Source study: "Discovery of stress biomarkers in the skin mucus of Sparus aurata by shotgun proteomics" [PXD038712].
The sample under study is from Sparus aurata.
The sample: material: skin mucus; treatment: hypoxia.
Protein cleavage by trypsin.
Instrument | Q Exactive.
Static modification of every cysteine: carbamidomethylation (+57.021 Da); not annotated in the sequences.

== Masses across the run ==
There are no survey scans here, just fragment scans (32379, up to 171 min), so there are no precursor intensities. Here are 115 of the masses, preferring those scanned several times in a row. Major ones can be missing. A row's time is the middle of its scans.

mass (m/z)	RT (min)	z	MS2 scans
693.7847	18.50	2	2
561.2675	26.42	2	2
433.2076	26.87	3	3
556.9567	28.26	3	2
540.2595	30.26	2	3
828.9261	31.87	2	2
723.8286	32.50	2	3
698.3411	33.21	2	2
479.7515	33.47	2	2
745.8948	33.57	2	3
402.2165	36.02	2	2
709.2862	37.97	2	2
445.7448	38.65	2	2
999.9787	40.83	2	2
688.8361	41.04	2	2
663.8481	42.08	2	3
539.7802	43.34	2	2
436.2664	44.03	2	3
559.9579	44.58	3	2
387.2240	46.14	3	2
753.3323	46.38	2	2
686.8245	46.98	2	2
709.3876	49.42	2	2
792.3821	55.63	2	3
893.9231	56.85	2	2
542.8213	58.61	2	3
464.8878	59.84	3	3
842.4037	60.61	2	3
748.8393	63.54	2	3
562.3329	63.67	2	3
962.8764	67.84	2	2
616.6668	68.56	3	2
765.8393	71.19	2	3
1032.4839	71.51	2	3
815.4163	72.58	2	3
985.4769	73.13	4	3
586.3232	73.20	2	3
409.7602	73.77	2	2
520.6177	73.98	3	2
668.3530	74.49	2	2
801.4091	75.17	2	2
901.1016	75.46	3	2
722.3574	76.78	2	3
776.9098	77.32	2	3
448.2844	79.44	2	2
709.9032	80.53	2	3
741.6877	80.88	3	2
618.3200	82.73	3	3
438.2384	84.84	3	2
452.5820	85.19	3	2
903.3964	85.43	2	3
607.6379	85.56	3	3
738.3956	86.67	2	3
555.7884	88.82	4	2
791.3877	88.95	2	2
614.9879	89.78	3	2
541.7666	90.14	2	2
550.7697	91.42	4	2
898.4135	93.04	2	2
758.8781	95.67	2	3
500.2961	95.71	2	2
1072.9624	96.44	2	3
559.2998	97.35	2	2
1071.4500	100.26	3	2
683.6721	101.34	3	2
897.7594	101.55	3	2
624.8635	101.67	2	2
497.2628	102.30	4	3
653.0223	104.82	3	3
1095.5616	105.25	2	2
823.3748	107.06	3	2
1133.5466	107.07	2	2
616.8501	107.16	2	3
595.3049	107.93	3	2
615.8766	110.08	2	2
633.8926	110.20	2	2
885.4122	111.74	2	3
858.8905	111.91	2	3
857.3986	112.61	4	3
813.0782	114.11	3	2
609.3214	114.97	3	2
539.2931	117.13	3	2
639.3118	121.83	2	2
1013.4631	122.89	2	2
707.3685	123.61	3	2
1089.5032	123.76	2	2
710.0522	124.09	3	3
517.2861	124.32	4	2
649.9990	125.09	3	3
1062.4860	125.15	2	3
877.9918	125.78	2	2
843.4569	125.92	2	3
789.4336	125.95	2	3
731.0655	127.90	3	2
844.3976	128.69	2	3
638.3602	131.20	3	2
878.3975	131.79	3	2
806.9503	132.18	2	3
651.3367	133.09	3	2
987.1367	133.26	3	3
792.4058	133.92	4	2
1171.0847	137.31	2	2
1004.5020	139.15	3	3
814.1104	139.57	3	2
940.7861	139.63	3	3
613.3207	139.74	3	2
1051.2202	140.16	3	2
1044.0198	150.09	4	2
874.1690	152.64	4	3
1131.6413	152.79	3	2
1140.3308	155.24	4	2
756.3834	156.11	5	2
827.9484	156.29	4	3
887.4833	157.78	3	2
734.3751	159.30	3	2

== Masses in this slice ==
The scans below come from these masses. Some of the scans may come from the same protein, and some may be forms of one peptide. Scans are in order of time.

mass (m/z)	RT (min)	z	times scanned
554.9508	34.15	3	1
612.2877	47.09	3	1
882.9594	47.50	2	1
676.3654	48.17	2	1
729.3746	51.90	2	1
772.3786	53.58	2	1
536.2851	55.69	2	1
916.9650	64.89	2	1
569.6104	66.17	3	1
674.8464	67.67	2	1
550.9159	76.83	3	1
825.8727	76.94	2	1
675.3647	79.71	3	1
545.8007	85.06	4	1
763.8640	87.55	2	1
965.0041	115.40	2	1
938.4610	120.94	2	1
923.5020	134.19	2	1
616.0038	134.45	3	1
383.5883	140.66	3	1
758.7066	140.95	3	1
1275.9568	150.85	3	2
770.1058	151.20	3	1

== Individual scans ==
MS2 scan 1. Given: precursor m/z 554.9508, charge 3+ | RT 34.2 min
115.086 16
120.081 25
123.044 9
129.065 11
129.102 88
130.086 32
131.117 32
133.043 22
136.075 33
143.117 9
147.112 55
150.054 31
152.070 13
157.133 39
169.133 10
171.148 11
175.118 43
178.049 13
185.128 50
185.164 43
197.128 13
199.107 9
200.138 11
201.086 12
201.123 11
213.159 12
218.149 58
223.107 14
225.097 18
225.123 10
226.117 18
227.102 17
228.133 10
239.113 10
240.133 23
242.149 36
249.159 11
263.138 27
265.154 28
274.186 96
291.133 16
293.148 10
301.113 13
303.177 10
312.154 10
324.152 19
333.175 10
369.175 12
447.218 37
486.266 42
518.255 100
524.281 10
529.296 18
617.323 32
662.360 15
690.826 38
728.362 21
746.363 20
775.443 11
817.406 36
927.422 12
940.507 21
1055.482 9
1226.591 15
Best hit: IVSHPQLCNQPDVR
Confidence: 99%
From: Serine/threonine-protein kinase Sgk1 (SGK3, A0A671YNV7)
Peaks accounted for:
- y1, 175.12
- y2, 274.19
- y4, 486.27
- y6, 728.36
- y10, 1226.59
- b2, 213.16
- b6, 662.36
- b7, 775.44
- a2, 185.16
- imm(C(cam)), 133.04

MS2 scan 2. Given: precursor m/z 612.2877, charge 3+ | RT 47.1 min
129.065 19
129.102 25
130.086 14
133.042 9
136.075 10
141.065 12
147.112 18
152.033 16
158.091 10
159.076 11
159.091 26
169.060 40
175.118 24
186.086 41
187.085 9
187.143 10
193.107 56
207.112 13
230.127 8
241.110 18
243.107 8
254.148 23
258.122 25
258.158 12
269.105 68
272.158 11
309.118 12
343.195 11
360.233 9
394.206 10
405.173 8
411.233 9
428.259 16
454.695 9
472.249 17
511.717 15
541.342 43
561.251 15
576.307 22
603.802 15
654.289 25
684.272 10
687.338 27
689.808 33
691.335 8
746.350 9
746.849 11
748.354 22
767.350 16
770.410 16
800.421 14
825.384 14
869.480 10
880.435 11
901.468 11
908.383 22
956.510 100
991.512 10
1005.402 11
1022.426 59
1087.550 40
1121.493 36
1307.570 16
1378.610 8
Best hit: GQGTIAWVNCGDSEGRK
Confidence: 99%
From: Protein disulfide-isomerase A5 (PDIA5, A0A671XHK1)
Peaks accounted for:
- y1, 147.11
- y3, 360.23
- y5, 576.31
- y6, 691.34
- y7, 748.35
- y8, 908.38
- y8(2+), 454.70
- y9, 1022.43
- y9(2+), 511.72
- y10, 1121.49
- y10(2+), 561.25
- y11, 1307.57
- y11(2+), 654.29
- y12, 1378.61
- y12(2+), 689.81
- y13(2+), 746.35
- y15(2+), 825.38
- b2, 186.09
- b3, 243.11
- y1-18, 129.10
- y1-17, 130.09
- y4-17, 472.25
- y9-17, 1005.40
- b2-17, 169.06
- a2, 158.09
- internal GTI-18, 254.15
- internal GTI, 272.16
- internal GTIA, 343.20
- imm(C(cam)), 133.04
- imm(W), 159.09
- y13(2+) isotope, 746.85

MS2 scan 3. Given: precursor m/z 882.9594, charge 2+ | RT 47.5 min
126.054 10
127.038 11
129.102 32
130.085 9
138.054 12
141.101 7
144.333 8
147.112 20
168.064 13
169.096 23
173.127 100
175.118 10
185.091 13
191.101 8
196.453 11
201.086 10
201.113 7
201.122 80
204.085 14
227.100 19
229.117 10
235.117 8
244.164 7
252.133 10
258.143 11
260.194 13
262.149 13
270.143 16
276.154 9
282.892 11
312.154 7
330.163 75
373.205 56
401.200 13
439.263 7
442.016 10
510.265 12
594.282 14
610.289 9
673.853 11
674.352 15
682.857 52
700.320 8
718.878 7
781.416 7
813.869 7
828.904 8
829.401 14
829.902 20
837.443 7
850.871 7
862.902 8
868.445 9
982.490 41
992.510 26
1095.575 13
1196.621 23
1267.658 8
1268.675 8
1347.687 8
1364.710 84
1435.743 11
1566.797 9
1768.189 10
Best hit: TVEAPATINSASLHPEK
Confidence: 99%
From: Serine-threonine kinase receptor-associated protein (STRAP, A0A671V5K3)
Peaks accounted for:
- y1, 147.11
- y2, 276.15
- y3, 373.21
- y4, 510.27
- y7, 781.42
- y8, 868.45
- y9, 982.49
- y10, 1095.58
- y11, 1196.62
- y12, 1267.66
- y13, 1364.71
- y13(2+), 682.86
- y14, 1435.74
- b2, 201.12
- b3, 330.16
- b4, 401.20
- y1-18, 129.10
- y1-17, 130.09
- y2-18, 258.14
- y13-17, 1347.69
- y13-18(2+), 673.85
- b3-18, 312.15
- a2, 173.13
- internal AP-28, 141.10
- internal AP, 169.10
- internal EA, 201.09
- internal PE, 227.10
- internal VE, 229.12
- internal HP, 235.12
- internal PAT-18, 252.13
- internal PAT, 270.14
- y13-18(2+) isotope, 674.35

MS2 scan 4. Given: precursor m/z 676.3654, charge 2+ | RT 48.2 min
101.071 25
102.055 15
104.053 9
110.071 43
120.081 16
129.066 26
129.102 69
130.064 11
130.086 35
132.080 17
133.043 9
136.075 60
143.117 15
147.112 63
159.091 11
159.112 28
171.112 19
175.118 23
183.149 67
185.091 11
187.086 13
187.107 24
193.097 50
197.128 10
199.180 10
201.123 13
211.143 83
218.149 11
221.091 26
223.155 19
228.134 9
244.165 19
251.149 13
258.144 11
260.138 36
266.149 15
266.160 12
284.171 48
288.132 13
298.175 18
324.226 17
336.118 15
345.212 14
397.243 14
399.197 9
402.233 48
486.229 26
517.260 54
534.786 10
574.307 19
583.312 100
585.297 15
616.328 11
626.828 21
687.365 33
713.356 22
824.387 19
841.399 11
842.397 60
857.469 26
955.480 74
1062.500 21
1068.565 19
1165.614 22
Best hit: VSPLIEQVSDHK
Confidence: 99%
From: Protein disulfide-isomerase A5 (PDIA5, A0A671XHK1)
Peaks accounted for:
- y1, 147.11
- y2, 284.17
- y3, 399.20
- y4, 486.23
- y5, 585.30
- y6, 713.36
- y7, 842.40
- y8, 955.48
- y9(2+), 534.79
- y10, 1165.61
- y10(2+), 583.31
- y11(2+), 626.83
- b2, 187.11
- b4, 397.24
- y1-18, 129.10
- y1-17, 130.09
- y2-18, 266.16
- y7-18, 824.39
- y10-18(2+), 574.31
- b3-18, 266.15
- a2, 159.11
- internal PL-28, 183.15
- internal SP, 185.09
- internal PL, 211.14
- internal QV, 228.13
- internal SPL, 298.18
- internal PLI, 324.23
- imm(Q), 101.07
- imm(E), 102.06
- imm(H), 110.07
Looks chimeric with: GYDSAGIAVDGPTK, charge 2, m/z 675.83; its peaks: b2 221.09, b3 336.12, y3 345.21, y4 402.23, y5 517.26, y6 616.33, y7 687.37, y9 857.47

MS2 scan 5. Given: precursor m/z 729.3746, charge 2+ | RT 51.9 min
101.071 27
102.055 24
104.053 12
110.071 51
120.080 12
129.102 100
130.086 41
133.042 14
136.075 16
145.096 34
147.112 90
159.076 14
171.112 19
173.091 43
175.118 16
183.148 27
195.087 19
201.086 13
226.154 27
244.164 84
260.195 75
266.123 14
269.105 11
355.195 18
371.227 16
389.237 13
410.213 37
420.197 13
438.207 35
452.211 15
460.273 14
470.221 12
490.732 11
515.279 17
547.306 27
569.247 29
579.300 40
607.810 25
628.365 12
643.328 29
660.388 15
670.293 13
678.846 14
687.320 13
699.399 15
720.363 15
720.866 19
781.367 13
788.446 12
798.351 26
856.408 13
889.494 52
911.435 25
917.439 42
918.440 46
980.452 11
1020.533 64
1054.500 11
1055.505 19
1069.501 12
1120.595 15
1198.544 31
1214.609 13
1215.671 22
Best hit: TAAGHMTQLSAELK
Confidence: 99%
From: Desmoplakin b (LOC115591463, A0A671W820)
Peaks accounted for:
- y1, 147.11
- y2, 260.20
- y3, 389.24
- y4, 460.27
- y5, 547.31
- y6, 660.39
- y7, 788.45
- y8, 889.49
- y9, 1020.53
- y10(2+), 579.30
- y11, 1214.61
- y11(2+), 607.81
- y12(2+), 643.33
- y13(2+), 678.85
- b2, 173.09
- b5, 438.21
- b6, 569.25
- b7, 670.29
- b8, 798.35
- b9, 911.44
- b11, 1069.50
- b12, 1198.54
- y1-18, 129.10
- y1-17, 130.09
- y3-18, 371.23
- b5-18, 420.20
- b10-18, 980.45
- b10-18(2+), 490.73
- a2, 145.10
- a5, 410.21
- precursor-18(2+), 720.36
- internal SA, 159.08
- internal GH, 195.09
- internal AE, 201.09
- internal AGH, 266.12
- internal HM, 269.11
- imm(Q), 101.07
- imm(E), 102.06
- imm(M), 104.05
- imm(H), 110.07
- precursor-18(2+) isotope, 720.87

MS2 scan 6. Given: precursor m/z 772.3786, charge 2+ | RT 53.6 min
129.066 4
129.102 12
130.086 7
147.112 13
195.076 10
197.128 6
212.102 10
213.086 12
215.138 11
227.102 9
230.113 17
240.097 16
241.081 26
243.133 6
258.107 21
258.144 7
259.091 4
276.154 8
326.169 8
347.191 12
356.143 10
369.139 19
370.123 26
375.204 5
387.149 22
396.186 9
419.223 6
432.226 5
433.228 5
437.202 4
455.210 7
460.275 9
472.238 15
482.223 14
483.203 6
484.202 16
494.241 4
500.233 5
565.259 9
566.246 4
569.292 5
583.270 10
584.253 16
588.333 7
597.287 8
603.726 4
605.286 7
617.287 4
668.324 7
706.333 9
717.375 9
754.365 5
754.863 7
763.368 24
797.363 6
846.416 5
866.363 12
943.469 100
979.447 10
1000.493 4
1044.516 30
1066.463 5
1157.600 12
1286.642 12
Best hit: QEELTPEEQLAEK
Confidence: 99%
From: Eukaryotic translation initiation factor 3 subunit J (EIF3J, A0A671VB97)
Peaks accounted for:
- y1, 147.11
- y2, 276.15
- y3, 347.19
- y4, 460.28
- y5, 588.33
- y6, 717.38
- y7, 846.42
- y8, 943.47
- y8(2+), 472.24
- y9, 1044.52
- y10, 1157.60
- y11, 1286.64
- b2, 258.11
- b3, 387.15
- b4, 500.23
- y1-18, 129.10
- y1-17, 130.09
- y2-18, 258.14
- b2-18, 240.10
- b2-17, 241.08
- b3-18, 369.14
- b3-17, 370.12
- b4-18, 482.22
- b4-17, 483.20
- b5-18, 583.27
- b5-17, 584.25
- b9-18, 1066.46
- a2, 230.11
- precursor-18(2+), 763.37
- internal LT-18, 197.13
- internal LT, 215.14
- internal PE, 227.10
- internal EL, 243.13
- internal EE, 259.09
- internal PEE, 356.14
- internal PEEQ, 484.20
- internal PEEQL, 597.29
- internal PEEQLA, 668.32

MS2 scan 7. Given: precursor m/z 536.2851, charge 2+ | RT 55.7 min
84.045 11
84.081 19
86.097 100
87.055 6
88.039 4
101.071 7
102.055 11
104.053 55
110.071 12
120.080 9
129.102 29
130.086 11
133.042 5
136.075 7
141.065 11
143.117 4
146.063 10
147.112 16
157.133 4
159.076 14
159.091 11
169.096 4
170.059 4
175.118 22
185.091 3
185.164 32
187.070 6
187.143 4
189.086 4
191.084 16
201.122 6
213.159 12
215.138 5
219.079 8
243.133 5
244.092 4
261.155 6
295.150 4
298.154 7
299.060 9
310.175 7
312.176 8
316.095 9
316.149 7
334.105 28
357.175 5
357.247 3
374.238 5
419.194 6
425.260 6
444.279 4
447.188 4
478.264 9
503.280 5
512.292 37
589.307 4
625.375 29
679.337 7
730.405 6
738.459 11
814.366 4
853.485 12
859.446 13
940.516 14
Best hit: MSDLLSIHR
Confidence: 99%
From: Uncharacterized oxidoreductase YjmC-like (LOC115587339, A0A671UD72)
Peaks accounted for:
- y1, 175.12
- y2, 312.18
- y3, 425.26
- y4, 512.29
- y5, 625.38
- y6, 738.46
- y7, 853.49
- y8, 940.52
- b2, 219.08
- b3, 334.11
- b4, 447.19
- y2-17, 295.15
- b3-18, 316.10
- a2, 191.08
- a4, 419.19
- internal LS, 201.12
- internal SDL, 316.15
- imm(L/I), 86.10
- imm(D), 88.04
- imm(M), 104.05
- imm(H), 110.07

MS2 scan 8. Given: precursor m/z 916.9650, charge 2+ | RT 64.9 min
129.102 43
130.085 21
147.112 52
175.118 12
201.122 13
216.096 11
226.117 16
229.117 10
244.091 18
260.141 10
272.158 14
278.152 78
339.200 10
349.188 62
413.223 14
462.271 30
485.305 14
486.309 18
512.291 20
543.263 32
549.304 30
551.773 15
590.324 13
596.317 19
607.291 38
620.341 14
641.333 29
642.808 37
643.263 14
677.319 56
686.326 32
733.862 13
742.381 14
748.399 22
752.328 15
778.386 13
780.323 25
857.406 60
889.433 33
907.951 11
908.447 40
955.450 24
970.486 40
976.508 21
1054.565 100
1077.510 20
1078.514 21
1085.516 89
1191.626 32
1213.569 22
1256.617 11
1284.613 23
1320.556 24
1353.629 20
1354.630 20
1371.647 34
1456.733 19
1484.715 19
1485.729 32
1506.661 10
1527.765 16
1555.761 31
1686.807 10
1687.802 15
Best hit: RQQVETDLDQASLAMK
Confidence: 99%
From: Desmoplakin b (LOC115591463, A0A671W820)
Peaks accounted for:
- y1, 147.11
- y2, 278.15
- y3, 349.19
- y4, 462.27
- y5, 549.30
- y6, 620.34
- y7, 748.40
- y9, 976.51
- b3, 413.22
- b4, 512.29
- b5, 641.33
- b6, 742.38
- b7, 857.41
- b8, 970.49
- b9, 1085.52
- b9(2+), 543.26
- b10, 1213.57
- b10(2+), 607.29
- b11, 1284.61
- b11(2+), 642.81
- b12, 1371.65
- b12(2+), 686.33
- b13, 1484.72
- b14, 1555.76
- b14(2+), 778.39
- b15, 1686.81
- y1-18, 129.10
- y1-17, 130.09
- y2-18, 260.14
- b12-18, 1353.63
- b12-18(2+), 677.32
- b13-18(2+), 733.86
- a11, 1256.62
- a13, 1456.73
- a14, 1527.77
- precursor-18(2+), 907.95
- precursor-17(2+), 908.45
- internal SL, 201.12
- internal DQ-28, 216.10
- internal VE, 229.12
- internal DQ, 244.09
- internal ASL, 272.16
- b12-18 isotope, 1354.63
- b13 isotope, 1485.73
- b15 isotope, 1687.80

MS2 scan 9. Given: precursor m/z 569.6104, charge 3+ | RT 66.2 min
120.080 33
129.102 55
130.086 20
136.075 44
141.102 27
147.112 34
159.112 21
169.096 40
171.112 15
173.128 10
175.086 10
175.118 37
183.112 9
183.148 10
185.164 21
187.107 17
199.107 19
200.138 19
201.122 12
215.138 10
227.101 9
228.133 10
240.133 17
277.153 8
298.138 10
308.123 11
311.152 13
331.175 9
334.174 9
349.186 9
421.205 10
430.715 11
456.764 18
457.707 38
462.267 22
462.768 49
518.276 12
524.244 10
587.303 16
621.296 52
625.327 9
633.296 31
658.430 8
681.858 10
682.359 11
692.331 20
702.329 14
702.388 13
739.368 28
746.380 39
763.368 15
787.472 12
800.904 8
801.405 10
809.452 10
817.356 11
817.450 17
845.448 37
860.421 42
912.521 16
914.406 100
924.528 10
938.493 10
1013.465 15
Best hit: VSSSGYLVPDDFHQR
Confidence: 99%
From: RING-type E3 ubiquitin transferase (ZNF598, A0A671X8I0)
Peaks accounted for:
- y1, 175.12
- y4, 587.30
- y5, 702.33
- y6, 817.36
- y7, 914.41
- y7(2+), 457.71
- b2, 187.11
- b2-18, 169.10
- a2, 159.11
- internal SGY, 308.12
- internal GYL, 334.17
- internal SGYL, 421.21
- imm(F), 120.08
- imm(Y), 136.08

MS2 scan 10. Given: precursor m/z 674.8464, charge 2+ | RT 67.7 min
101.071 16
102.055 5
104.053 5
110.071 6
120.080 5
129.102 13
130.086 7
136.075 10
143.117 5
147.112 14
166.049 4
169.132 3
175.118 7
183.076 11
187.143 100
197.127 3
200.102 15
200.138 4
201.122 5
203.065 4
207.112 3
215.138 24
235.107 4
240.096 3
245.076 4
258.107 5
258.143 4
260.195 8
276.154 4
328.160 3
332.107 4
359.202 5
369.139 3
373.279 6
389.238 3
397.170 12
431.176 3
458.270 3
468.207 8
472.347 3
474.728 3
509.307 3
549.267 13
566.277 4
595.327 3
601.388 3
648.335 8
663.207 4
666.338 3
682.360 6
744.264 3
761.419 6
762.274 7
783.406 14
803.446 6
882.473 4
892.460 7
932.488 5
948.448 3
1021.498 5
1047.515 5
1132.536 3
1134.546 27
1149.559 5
Best hit: TLSDESDEVILK
Confidence: 99%
From: Protein VAC14 homolog (VAC14, A0A671XQQ6)
Peaks accounted for:
- y1, 147.11
- y2, 260.20
- y3, 373.28
- y4, 472.35
- y5, 601.39
- y7, 803.45
- y8, 932.49
- y9, 1047.52
- y10, 1134.55
- b2, 215.14
- y1-18, 129.10
- y1-17, 130.09
- b2-18, 197.13
- a2, 187.14
- internal LS, 201.12
- internal SD, 203.07
- internal DE, 245.08
- internal SDE, 332.11
- internal SDEV, 431.18
- imm(E), 102.06

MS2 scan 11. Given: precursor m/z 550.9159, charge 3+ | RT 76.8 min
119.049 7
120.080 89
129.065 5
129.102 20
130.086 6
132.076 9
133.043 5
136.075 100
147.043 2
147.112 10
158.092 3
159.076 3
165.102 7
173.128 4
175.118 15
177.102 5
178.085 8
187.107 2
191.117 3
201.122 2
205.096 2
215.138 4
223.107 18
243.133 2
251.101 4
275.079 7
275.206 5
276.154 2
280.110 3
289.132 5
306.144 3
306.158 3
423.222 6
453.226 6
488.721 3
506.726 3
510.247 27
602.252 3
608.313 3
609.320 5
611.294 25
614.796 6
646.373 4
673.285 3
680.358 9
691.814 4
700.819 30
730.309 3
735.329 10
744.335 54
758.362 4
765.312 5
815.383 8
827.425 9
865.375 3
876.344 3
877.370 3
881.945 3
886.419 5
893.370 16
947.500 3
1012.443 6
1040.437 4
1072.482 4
Best hit: YSGDRGEAGFTGFMR
Confidence: 99%
From: Protein disulfide-isomerase A5 (PDIA5, A0A671XHK1)
Peaks accounted for:
- y1, 175.12
- y2, 306.16
- y3, 453.23
- y4, 510.25
- y5, 611.29
- y6, 758.36
- y7, 815.38
- y8, 886.42
- y10, 1072.48
- y11(2+), 614.80
- y13(2+), 700.82
- y14(2+), 744.34
- b2, 251.10
- b7, 765.31
- b9, 893.37
- b10, 1040.44
- b13(2+), 673.29
- y1-17, 158.09
- y2-17, 289.13
- y13-18(2+), 691.81
- y14-18(2+), 735.33
- b9-17, 876.34
- a2, 223.11
- a9, 865.38
- a10, 1012.44
- internal AG, 129.07
- internal TG, 159.08
- internal GF-28, 177.10
- internal GF, 205.10
- internal GFT, 306.14
- imm(F), 120.08
- imm(Y), 136.08

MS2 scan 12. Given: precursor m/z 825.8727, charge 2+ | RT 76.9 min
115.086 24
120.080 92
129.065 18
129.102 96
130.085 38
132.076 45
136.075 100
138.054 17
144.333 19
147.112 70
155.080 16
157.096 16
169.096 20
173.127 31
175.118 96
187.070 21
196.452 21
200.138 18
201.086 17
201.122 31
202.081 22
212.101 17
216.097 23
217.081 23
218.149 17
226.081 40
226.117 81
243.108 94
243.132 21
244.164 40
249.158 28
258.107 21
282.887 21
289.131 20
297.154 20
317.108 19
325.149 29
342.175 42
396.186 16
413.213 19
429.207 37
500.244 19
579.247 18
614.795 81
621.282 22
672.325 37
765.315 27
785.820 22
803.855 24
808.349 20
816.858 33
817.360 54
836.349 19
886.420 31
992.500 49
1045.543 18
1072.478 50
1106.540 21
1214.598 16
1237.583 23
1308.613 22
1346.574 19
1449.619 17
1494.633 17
Same neutral mass as scan 11, in a different charge state and at about the same time. The peaks in common include scan 11's b7, y1, y8, y10 and y11(2+).
Best hit: YSGDRGEAGFTGFMR
Confidence: 90%
From: Protein disulfide-isomerase A5 (PDIA5, A0A671XHK1)
Peaks accounted for:
- y1, 175.12
- y8, 886.42
- y10, 1072.48
- y11(2+), 614.80
- b5, 579.25
- b7, 765.32
- b8, 836.35
- y2-17, 289.13
- a8, 808.35
- precursor-18(2+), 816.86
- precursor-17(2+), 817.36
- internal GEA, 258.11
- imm(F), 120.08
- imm(Y), 136.08

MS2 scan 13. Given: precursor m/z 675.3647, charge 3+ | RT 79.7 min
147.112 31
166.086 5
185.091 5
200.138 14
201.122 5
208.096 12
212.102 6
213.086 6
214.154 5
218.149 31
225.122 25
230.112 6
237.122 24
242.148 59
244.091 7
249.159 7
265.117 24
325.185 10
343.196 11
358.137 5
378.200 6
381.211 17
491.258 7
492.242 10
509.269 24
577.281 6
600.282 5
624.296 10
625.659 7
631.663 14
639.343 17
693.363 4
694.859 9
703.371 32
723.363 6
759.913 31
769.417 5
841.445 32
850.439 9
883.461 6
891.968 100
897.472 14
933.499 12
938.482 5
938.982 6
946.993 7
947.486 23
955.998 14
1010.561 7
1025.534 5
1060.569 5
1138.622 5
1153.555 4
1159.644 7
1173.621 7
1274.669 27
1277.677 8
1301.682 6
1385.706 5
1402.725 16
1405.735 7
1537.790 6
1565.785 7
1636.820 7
Best hit: IQTYLQSTRPIVDQYAK
Confidence: 99%
From: UMP-CMP kinase (CMPK1, A0A671WXY1)
Peaks accounted for:
- y1, 147.11
- y2, 218.15
- y3, 381.21
- y4, 509.27
- y5, 624.30
- y6, 723.36
- y8, 933.50
- y11, 1277.68
- y11(2+), 639.34
- y12, 1405.74
- y12(2+), 703.37
- y13(2+), 759.91
- y14(2+), 841.45
- y15(2+), 891.97
- y16(2+), 956.00
- b2, 242.15
- b3, 343.20
- y2-18, 200.14
- y2-17, 201.12
- y4-18, 491.26
- y4-17, 492.24
- y10-17, 1173.62
- y12-17(2+), 694.86
- y15-17(2+), 883.46
- y16-18(2+), 946.99
- y16-17(2+), 947.49
- b2-17, 225.12
- b3-18, 325.19
- a2, 214.15
- internal QT-18, 212.10
- internal QT, 230.11
- internal TY-28, 237.12
- internal DQ, 244.09
- internal TY, 265.12
- internal TYL, 378.20

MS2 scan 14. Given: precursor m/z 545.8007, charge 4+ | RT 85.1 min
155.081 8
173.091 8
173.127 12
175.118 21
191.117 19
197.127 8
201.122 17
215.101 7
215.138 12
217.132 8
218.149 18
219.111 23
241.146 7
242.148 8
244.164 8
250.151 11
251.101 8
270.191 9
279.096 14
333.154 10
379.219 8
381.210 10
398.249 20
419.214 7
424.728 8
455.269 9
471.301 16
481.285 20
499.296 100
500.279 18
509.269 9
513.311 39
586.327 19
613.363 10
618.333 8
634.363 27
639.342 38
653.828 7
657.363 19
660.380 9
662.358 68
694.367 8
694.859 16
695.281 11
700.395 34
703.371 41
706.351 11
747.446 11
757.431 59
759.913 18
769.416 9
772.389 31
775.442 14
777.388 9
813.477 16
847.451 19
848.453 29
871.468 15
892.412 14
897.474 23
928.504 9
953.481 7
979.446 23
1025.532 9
Relative to scan 13, this peptide measures about 156.10 Da heavier. The peaks in common include scan 13's y2, y3, y4, y11(2+), y12(2+) and y13(2+). Shifted by that mass: that scan's b2 to 398.25 (b3 here), b3 to 499.30 (b4 here).
Best hit: RIQTYLQSTRPIVDQYAK
Confidence: 99%
From: UMP-CMP kinase (CMPK1, A0A671WXY1)
Peaks accounted for:
- y2, 218.15
- y3, 381.21
- y4, 509.27
- y11(2+), 639.34
- y12(2+), 703.37
- y13(2+), 759.91
- b2, 270.19
- b3, 398.25
- b4, 499.30
- b4(2+), 250.15
- b5, 662.36
- b6, 775.44
- y2-17, 201.12
- y12-18(2+), 694.37
- y12-17(2+), 694.86
- b3-17(2+), 191.12
- b4-18, 481.29
- b4-18(2+), 241.15
- b6-18, 757.43
- b6-18(2+), 379.22
- a4, 471.30
- a5, 634.36
- a6, 747.45
- internal VD, 215.10
- internal IQ, 242.15

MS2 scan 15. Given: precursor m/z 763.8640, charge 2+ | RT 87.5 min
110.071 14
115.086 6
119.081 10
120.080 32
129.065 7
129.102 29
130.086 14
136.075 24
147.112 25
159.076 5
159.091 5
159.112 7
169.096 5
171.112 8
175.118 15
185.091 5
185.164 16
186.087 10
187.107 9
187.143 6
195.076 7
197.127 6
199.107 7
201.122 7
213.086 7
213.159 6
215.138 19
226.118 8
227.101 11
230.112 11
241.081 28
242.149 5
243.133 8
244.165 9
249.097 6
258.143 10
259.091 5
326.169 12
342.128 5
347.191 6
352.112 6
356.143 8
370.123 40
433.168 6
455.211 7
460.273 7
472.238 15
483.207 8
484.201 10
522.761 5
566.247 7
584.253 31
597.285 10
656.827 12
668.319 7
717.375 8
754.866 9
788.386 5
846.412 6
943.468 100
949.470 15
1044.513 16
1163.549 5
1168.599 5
Relative to scan 6, this peptide measures about 17.03 Da lighter. The peaks in common include scan 6's y1, y3, y4, y6, y7, y8, y8(2+) and y9. Moved by the same mass: scan 6's b2 to 241.08, b3 to 370.12, b4 to 483.21.
Best hit: (-17.03)-QEELTPEEQLAEK
Confidence: 99%
From: Eukaryotic translation initiation factor 3 subunit J (EIF3J, A0A671VB97)
Peaks accounted for:
- y1, 147.11
- y3, 347.19
- y4, 460.27
- y6, 717.38
- y7, 846.41
- y8, 943.47
- y8(2+), 472.24
- y9, 1044.51
- y9(2+), 522.76
- b2, 241.08
- b3, 370.12
- b4, 483.21
- b5, 584.25
- y1-18, 129.10
- y1-17, 130.09
- y2-18, 258.14
- b3-18, 352.11
- b5-18, 566.25
- a2, 213.09
- a3, 342.13
- a4, 455.21
- internal TP-28, 171.11
- internal LT-28, 187.14
- internal LT-18, 197.13
- internal TP, 199.11
- internal LT, 215.14
- internal PE, 227.10
- internal QL, 242.15
- internal EL, 243.13
- internal EE, 259.09
- internal PEE, 356.14
- internal PEEQ, 484.20
- internal PEEQL, 597.29
- internal PEEQLA, 668.32

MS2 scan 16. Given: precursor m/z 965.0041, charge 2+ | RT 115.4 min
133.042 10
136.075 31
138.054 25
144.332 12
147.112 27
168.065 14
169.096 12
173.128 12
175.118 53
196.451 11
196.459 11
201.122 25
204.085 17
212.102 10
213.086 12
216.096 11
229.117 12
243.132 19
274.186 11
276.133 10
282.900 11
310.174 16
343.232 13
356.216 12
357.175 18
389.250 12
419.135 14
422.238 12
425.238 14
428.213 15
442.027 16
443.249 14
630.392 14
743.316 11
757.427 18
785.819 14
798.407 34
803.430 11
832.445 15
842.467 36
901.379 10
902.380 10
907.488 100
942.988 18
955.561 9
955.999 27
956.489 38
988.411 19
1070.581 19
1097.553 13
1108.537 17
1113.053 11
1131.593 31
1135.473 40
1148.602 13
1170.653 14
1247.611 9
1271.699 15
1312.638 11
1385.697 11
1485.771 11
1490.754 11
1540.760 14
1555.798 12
Best hit: DLQAVRDGLESQVETLR
Confidence: 99%
From: Desmoplakin b (LOC115591463, A0A671W820)
Peaks accounted for:
- y1, 175.12
- y3, 389.25
- y7, 832.45
- y10, 1131.59
- y16(2+), 907.49
- b2, 229.12
- b3, 357.18
- b4, 428.21
- b7, 798.41
- b10, 1097.55
- b12, 1312.64
- b14, 1540.76
- y12-17, 1385.70
- y14-17, 1555.80
- a2, 201.12
- precursor-18(2+), 956.00
- precursor-17(2+), 956.49
- internal VETL, 443.25

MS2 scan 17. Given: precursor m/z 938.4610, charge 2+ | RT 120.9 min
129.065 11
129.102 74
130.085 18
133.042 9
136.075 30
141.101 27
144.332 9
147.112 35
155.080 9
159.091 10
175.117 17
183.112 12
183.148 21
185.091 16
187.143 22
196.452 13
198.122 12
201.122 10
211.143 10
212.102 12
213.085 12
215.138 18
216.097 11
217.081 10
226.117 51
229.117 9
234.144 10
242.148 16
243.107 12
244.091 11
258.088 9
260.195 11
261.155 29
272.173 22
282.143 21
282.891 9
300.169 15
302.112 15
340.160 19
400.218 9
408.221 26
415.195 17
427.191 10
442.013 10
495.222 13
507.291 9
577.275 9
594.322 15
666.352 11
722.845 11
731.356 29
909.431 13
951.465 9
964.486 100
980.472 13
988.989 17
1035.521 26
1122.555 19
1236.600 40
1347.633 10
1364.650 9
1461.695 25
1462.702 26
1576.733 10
Best hit: IWDPQNSAPCLSVFNK
Confidence: 99%
From: Striatin 4 (STRN4, A0A671W213)
Peaks accounted for:
- y1, 147.11
- y2, 261.16
- y3, 408.22
- y4, 507.29
- y5, 594.32
- y8, 964.49
- y9, 1035.52
- y10, 1122.56
- y11, 1236.60
- y12, 1364.65
- y13, 1461.70
- y13(2+), 731.36
- y14, 1576.73
- b2, 300.17
- b3, 415.20
- y1-18, 129.10
- y1-17, 130.09
- y12-17, 1347.63
- y13-17(2+), 722.85
- a2, 272.17
- internal LS-18, 183.11
- internal DP-28, 185.09
- internal PQ-28, 198.12
- internal LS, 201.12
- internal DP, 213.09
- internal PQ, 226.12
- internal QN, 243.11
- internal PC, 258.09
- internal WD, 302.11
- internal PQN, 340.16
- internal PQNS, 427.19
- imm(C(cam)), 133.04
- imm(W), 159.09
- y13 isotope, 1462.70

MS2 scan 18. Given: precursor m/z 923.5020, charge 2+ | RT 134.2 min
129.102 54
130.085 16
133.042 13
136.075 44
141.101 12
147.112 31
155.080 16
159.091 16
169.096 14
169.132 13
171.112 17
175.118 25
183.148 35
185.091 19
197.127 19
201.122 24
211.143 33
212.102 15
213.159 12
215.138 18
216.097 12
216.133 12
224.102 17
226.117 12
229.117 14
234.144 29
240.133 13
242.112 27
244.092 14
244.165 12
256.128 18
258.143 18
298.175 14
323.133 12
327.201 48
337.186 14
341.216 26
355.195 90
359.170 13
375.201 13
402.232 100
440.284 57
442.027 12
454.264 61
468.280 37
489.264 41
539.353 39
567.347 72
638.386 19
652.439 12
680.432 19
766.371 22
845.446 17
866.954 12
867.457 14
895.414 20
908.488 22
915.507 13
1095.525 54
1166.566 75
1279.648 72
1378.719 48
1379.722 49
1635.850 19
Best hit: LPSGLVIASLENYSPASK
Confidence: 99%
From: Ubiquinol-cytochrome c reductase core protein 2b (UQCRC2, A0A671TVW8)
Peaks accounted for:
- y1, 147.11
- y2, 234.14
- y4, 402.23
- y5, 489.26
- y7, 766.37
- y8, 895.41
- y10, 1095.53
- y11, 1166.57
- y12, 1279.65
- y13, 1378.72
- y16, 1635.85
- y17(2+), 866.95
- b2, 211.14
- b3, 298.18
- b4, 355.20
- b5, 468.28
- b6, 567.35
- b7, 680.43
- y1-18, 129.10
- y1-17, 130.09
- y2-18, 216.13
- b4-18, 337.19
- a2, 183.15
- a4, 327.20
- a5, 440.28
- a6, 539.35
- a7, 652.44
- internal PA-28, 141.10
- internal PA, 169.10
- internal GL, 171.11
- internal PS, 185.09
- internal SL, 201.12
- internal LV, 213.16
- internal EN-28, 216.10
- internal PSG-18, 224.10
- internal SGL-18, 240.13
- internal PSG, 242.11
- internal EN, 244.09
- internal SPA, 256.13
- internal SGL, 258.14
- internal PSGLV, 454.26
- imm(Y), 136.08
- y17(2+) isotope, 867.46
- y13 isotope, 1379.72

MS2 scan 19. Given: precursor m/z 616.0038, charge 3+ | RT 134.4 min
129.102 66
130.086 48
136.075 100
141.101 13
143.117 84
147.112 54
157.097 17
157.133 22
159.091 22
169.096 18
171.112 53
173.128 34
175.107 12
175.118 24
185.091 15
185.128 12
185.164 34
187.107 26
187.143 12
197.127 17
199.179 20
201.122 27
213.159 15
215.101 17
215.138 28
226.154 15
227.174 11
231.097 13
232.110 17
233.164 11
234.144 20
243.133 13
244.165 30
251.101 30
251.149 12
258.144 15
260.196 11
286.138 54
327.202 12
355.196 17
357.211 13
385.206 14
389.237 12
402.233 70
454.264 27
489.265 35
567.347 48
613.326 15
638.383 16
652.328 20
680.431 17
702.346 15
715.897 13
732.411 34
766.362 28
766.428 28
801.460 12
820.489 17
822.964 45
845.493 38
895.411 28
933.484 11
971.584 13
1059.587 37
Same neutral mass as scan 18, at another charge and at about the same time. Shared peaks include that scan's b6, b7, y1, y2, y4, y5, y7 and y8.
Best hit: LPSGLVIASLENYSPASK
Confidence: 98%
From: Ubiquinol-cytochrome c reductase core protein 2b (UQCRC2, A0A671TVW8)
Peaks accounted for:
- y1, 147.11
- y2, 234.14
- y4, 402.23
- y5, 489.27
- y6, 652.33
- y7, 766.36
- y8, 895.41
- b4, 355.20
- b6, 567.35
- b7, 680.43
- y1-18, 129.10
- y1-17, 130.09
- y4-17, 385.21
- b9-18, 820.49
- a4, 327.20
- internal SGL, 258.14
- internal SGLV, 357.21
- internal PSGLV, 454.26
- imm(Y), 136.08
Looks chimeric with: AVDVITELLEK, charge 2, m/z 615.35; its peaks: b2 171.11, b3 286.14, y3 389.24, y6 732.41, y7 845.49, y9 1059.59

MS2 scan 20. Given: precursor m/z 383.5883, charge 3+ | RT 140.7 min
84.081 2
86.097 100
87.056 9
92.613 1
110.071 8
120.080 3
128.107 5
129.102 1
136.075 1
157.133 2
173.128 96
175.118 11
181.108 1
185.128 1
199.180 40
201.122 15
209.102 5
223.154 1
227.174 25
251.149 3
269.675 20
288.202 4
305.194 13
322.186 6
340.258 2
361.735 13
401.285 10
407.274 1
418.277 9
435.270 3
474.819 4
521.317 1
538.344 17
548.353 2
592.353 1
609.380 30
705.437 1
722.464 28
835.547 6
Best hit: SLLLLAHLIR
Confidence: 99%
From: Clathrin interactor 1a (clint1a, A0A671Z374)
Peaks accounted for:
- y1, 175.12
- y2, 288.20
- y3, 401.29
- y4, 538.34
- y4(2+), 269.68
- y5, 609.38
- y5(2+), 305.19
- y6, 722.46
- y6(2+), 361.74
- y7, 835.55
- y7(2+), 418.28
- y8(2+), 474.82
- b2, 201.12
- y4-17, 521.32
- y5-17, 592.35
- y6-17, 705.44
- a2, 173.13
- internal LA-28, 157.13
- internal AH-28, 181.11
- internal LA, 185.13
- internal LL-28, 199.18
- internal AH, 209.10
- internal HL-28, 223.15
- internal LL, 227.17
- internal HL, 251.15
- internal LAH, 322.19
- internal LLL, 340.26
- internal LLAH, 435.27
- imm(L/I), 86.10
- imm(H), 110.07

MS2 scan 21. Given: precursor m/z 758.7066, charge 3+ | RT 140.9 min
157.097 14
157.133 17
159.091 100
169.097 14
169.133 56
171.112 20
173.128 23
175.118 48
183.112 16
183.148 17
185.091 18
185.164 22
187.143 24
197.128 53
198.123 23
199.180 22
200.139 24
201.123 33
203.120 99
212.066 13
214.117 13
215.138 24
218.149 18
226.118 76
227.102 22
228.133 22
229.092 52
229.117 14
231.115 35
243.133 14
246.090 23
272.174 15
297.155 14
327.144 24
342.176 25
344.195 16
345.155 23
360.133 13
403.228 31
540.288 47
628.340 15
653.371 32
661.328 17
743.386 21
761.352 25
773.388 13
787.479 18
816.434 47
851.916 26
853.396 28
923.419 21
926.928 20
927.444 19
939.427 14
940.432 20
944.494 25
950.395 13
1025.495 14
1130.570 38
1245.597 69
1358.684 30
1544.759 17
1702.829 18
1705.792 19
Best hit: VMNNLGTWIDWQYLHNAAK
Confidence: 99%
From: RBR-type E3 ubiquitin transferase (ARIH2, A0A671YYI2)
Peaks accounted for:
- y2, 218.15
- y4, 403.23
- y5, 540.29
- y6, 653.37
- y7, 816.43
- y8, 944.49
- y9, 1130.57
- y10, 1245.60
- y11, 1358.68
- y12, 1544.76
- y14, 1702.83
- y14(2+), 851.92
- b2, 231.12
- b3, 345.16
- y2-18, 200.14
- y2-17, 201.12
- b3-18, 327.14
- b15-18(2+), 927.44
- a2, 203.12
- internal LG, 171.11
- internal NL, 228.13
- internal NN, 229.09
- internal ID, 229.12
- internal MN, 246.09
- internal NNL, 342.18
- internal MNN, 360.13
- imm(W), 159.09

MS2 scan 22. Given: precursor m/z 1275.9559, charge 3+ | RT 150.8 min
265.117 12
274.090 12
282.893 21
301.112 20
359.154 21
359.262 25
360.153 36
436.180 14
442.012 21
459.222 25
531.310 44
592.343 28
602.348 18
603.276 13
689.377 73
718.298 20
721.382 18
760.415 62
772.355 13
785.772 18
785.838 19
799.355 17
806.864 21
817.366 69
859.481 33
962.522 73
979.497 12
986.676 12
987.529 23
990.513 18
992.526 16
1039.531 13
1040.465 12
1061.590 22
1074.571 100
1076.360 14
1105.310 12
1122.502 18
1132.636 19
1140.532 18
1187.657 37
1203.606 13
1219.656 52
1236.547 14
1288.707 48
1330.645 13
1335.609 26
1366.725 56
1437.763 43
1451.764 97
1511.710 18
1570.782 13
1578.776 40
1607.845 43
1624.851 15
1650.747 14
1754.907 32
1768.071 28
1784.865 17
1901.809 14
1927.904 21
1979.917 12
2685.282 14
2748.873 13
Best hit: ATADPFDVSAFNVNYSDSGLFGVYTISQVASAGDVIK
Confidence: 99%
From: Ubiquinol-cytochrome c reductase core protein 2b (UQCRC2, A0A671TVW8)
Peaks accounted for:
- y3, 359.26
- y5, 531.31
- y6, 602.35
- y7, 689.38
- y8, 760.42
- y9, 859.48
- y11, 1074.57
- y12, 1187.66
- y13, 1288.71
- y14, 1451.76
- y16, 1607.85
- y17, 1754.91
- b4, 359.15
- b6, 603.28
- b7, 718.30
- b8, 817.37
- b11, 1122.50
- b12, 1236.55
- b13, 1335.61
- b18, 1901.81
- b8-18, 799.36
- internal YT, 265.12
- internal DPF, 360.15
- internal PFDV, 459.22

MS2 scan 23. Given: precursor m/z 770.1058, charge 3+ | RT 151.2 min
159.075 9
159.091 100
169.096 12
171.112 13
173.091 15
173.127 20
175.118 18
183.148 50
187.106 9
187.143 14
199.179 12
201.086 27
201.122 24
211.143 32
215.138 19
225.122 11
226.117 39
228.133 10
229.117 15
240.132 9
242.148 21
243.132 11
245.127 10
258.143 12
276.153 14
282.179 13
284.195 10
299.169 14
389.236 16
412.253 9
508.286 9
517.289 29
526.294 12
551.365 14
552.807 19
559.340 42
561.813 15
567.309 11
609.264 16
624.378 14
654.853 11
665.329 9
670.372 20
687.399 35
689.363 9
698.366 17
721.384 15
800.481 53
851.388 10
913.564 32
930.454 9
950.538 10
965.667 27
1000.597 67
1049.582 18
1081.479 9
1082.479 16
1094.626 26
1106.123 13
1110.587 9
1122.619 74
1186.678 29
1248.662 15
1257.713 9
Best hit: PLALRPGASSTAWSLLQGLLEK
Confidence: 99%
From: Serine/threonine-protein kinase Sgk1 (SGK3, A0A671YNV7)
Peaks accounted for:
- y2, 276.15
- y3, 389.24
- y5, 559.34
- y6, 687.40
- y7, 800.48
- y8, 913.56
- y9, 1000.60
- y10, 1186.68
- y11, 1257.71
- y20(2+), 1049.58
- y21(2+), 1106.12
- b2, 211.14
- b3, 282.18
- b5, 551.37
- b10, 950.54
- b11(2+), 526.29
- b12, 1122.62
- b12(2+), 561.81
- b13(2+), 654.85
- b14(2+), 698.37
- y2-18, 258.14
- y6-17, 670.37
- b11-18(2+), 517.29
- b12-18(2+), 552.81
- b14-18(2+), 689.36
- a2, 183.15
- a12, 1094.63
- internal AS, 159.08
- internal GL, 171.11
- internal TA, 173.09
- internal SL-28, 173.13
- internal SL, 201.12
- internal LE-28, 215.14
- internal LE-18, 225.12
- internal PGA, 226.12
- internal LQ, 242.15
- internal LE, 243.13
- internal GLL, 284.20
- internal LQG, 299.17
- internal LLQG, 412.25
- imm(W), 159.09

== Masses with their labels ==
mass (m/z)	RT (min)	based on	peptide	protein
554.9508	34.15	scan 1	IVSHPQLCNQPDVR	SGK3
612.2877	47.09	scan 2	GQGTIAWVNCGDSEGRK	PDIA5
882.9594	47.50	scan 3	TVEAPATINSASLHPEK	STRAP
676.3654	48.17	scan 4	VSPLIEQVSDHK	PDIA5
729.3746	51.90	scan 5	TAAGHMTQLSAELK	Desmoplakin b (A0A671W820)
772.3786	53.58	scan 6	QEELTPEEQLAEK	EIF3J
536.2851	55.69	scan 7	MSDLLSIHR	Uncharacterized oxidoreductase YjmC-like (A0A671UD72)
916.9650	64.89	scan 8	RQQVETDLDQASLAMK	Desmoplakin b (A0A671W820)
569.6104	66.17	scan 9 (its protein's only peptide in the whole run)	VSSSGYLVPDDFHQR	ZNF598 (rests on one peptide)
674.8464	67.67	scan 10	TLSDESDEVILK	VAC14
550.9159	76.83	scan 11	YSGDRGEAGFTGFMR	PDIA5
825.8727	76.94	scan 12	YSGDRGEAGFTGFMR	PDIA5
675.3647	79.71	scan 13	IQTYLQSTRPIVDQYAK	CMPK1
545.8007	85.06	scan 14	RIQTYLQSTRPIVDQYAK	CMPK1
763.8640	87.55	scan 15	(-17.03)-QEELTPEEQLAEK	EIF3J
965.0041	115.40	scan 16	DLQAVRDGLESQVETLR	Desmoplakin b (A0A671W820)
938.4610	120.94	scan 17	IWDPQNSAPCLSVFNK	STRN4
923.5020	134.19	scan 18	LPSGLVIASLENYSPASK	UQCRC2
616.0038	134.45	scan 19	LPSGLVIASLENYSPASK	UQCRC2
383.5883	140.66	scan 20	SLLLLAHLIR	clint1a
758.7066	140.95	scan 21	VMNNLGTWIDWQYLHNAAK	ARIH2
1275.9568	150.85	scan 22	ATADPFDVSAFNVNYSDSGLFGVYTISQVASAGDVIK	UQCRC2
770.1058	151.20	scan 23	PLALRPGASSTAWSLLQGLLEK	SGK3

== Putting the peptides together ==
- Scans 1 and 23: 2 peptides of Serine/threonine-protein kinase Sgk1 (SGK3, A0A671YNV7). These scans cover residues 101-114 and 368-389 of its 487 residues.
- Scans 2, 4, 11 and 12: 3 peptides of Protein disulfide-isomerase A5 (PDIA5, A0A671XHK1). These scans cover residues 59-70, 109-125 and 522-536 of its 553 residues.
- Scans 5, 8 and 16: 3 peptides of Desmoplakin b (LOC115591463, A0A671W820). These scans cover residues 1251-1267, 1277-1292 and 1335-1348 of its 2365 residues.
- Scans 13 and 14: 2 peptides of UMP-CMP kinase (CMPK1, A0A671WXY1). These scans cover residues 174-191 of its 219 residues.
- Scans 18, 19 and 22: 2 peptides of Ubiquinol-cytochrome c reductase core protein 2b (UQCRC2, A0A671TVW8). These scans cover residues 49-66 and 322-358 of its 459 residues.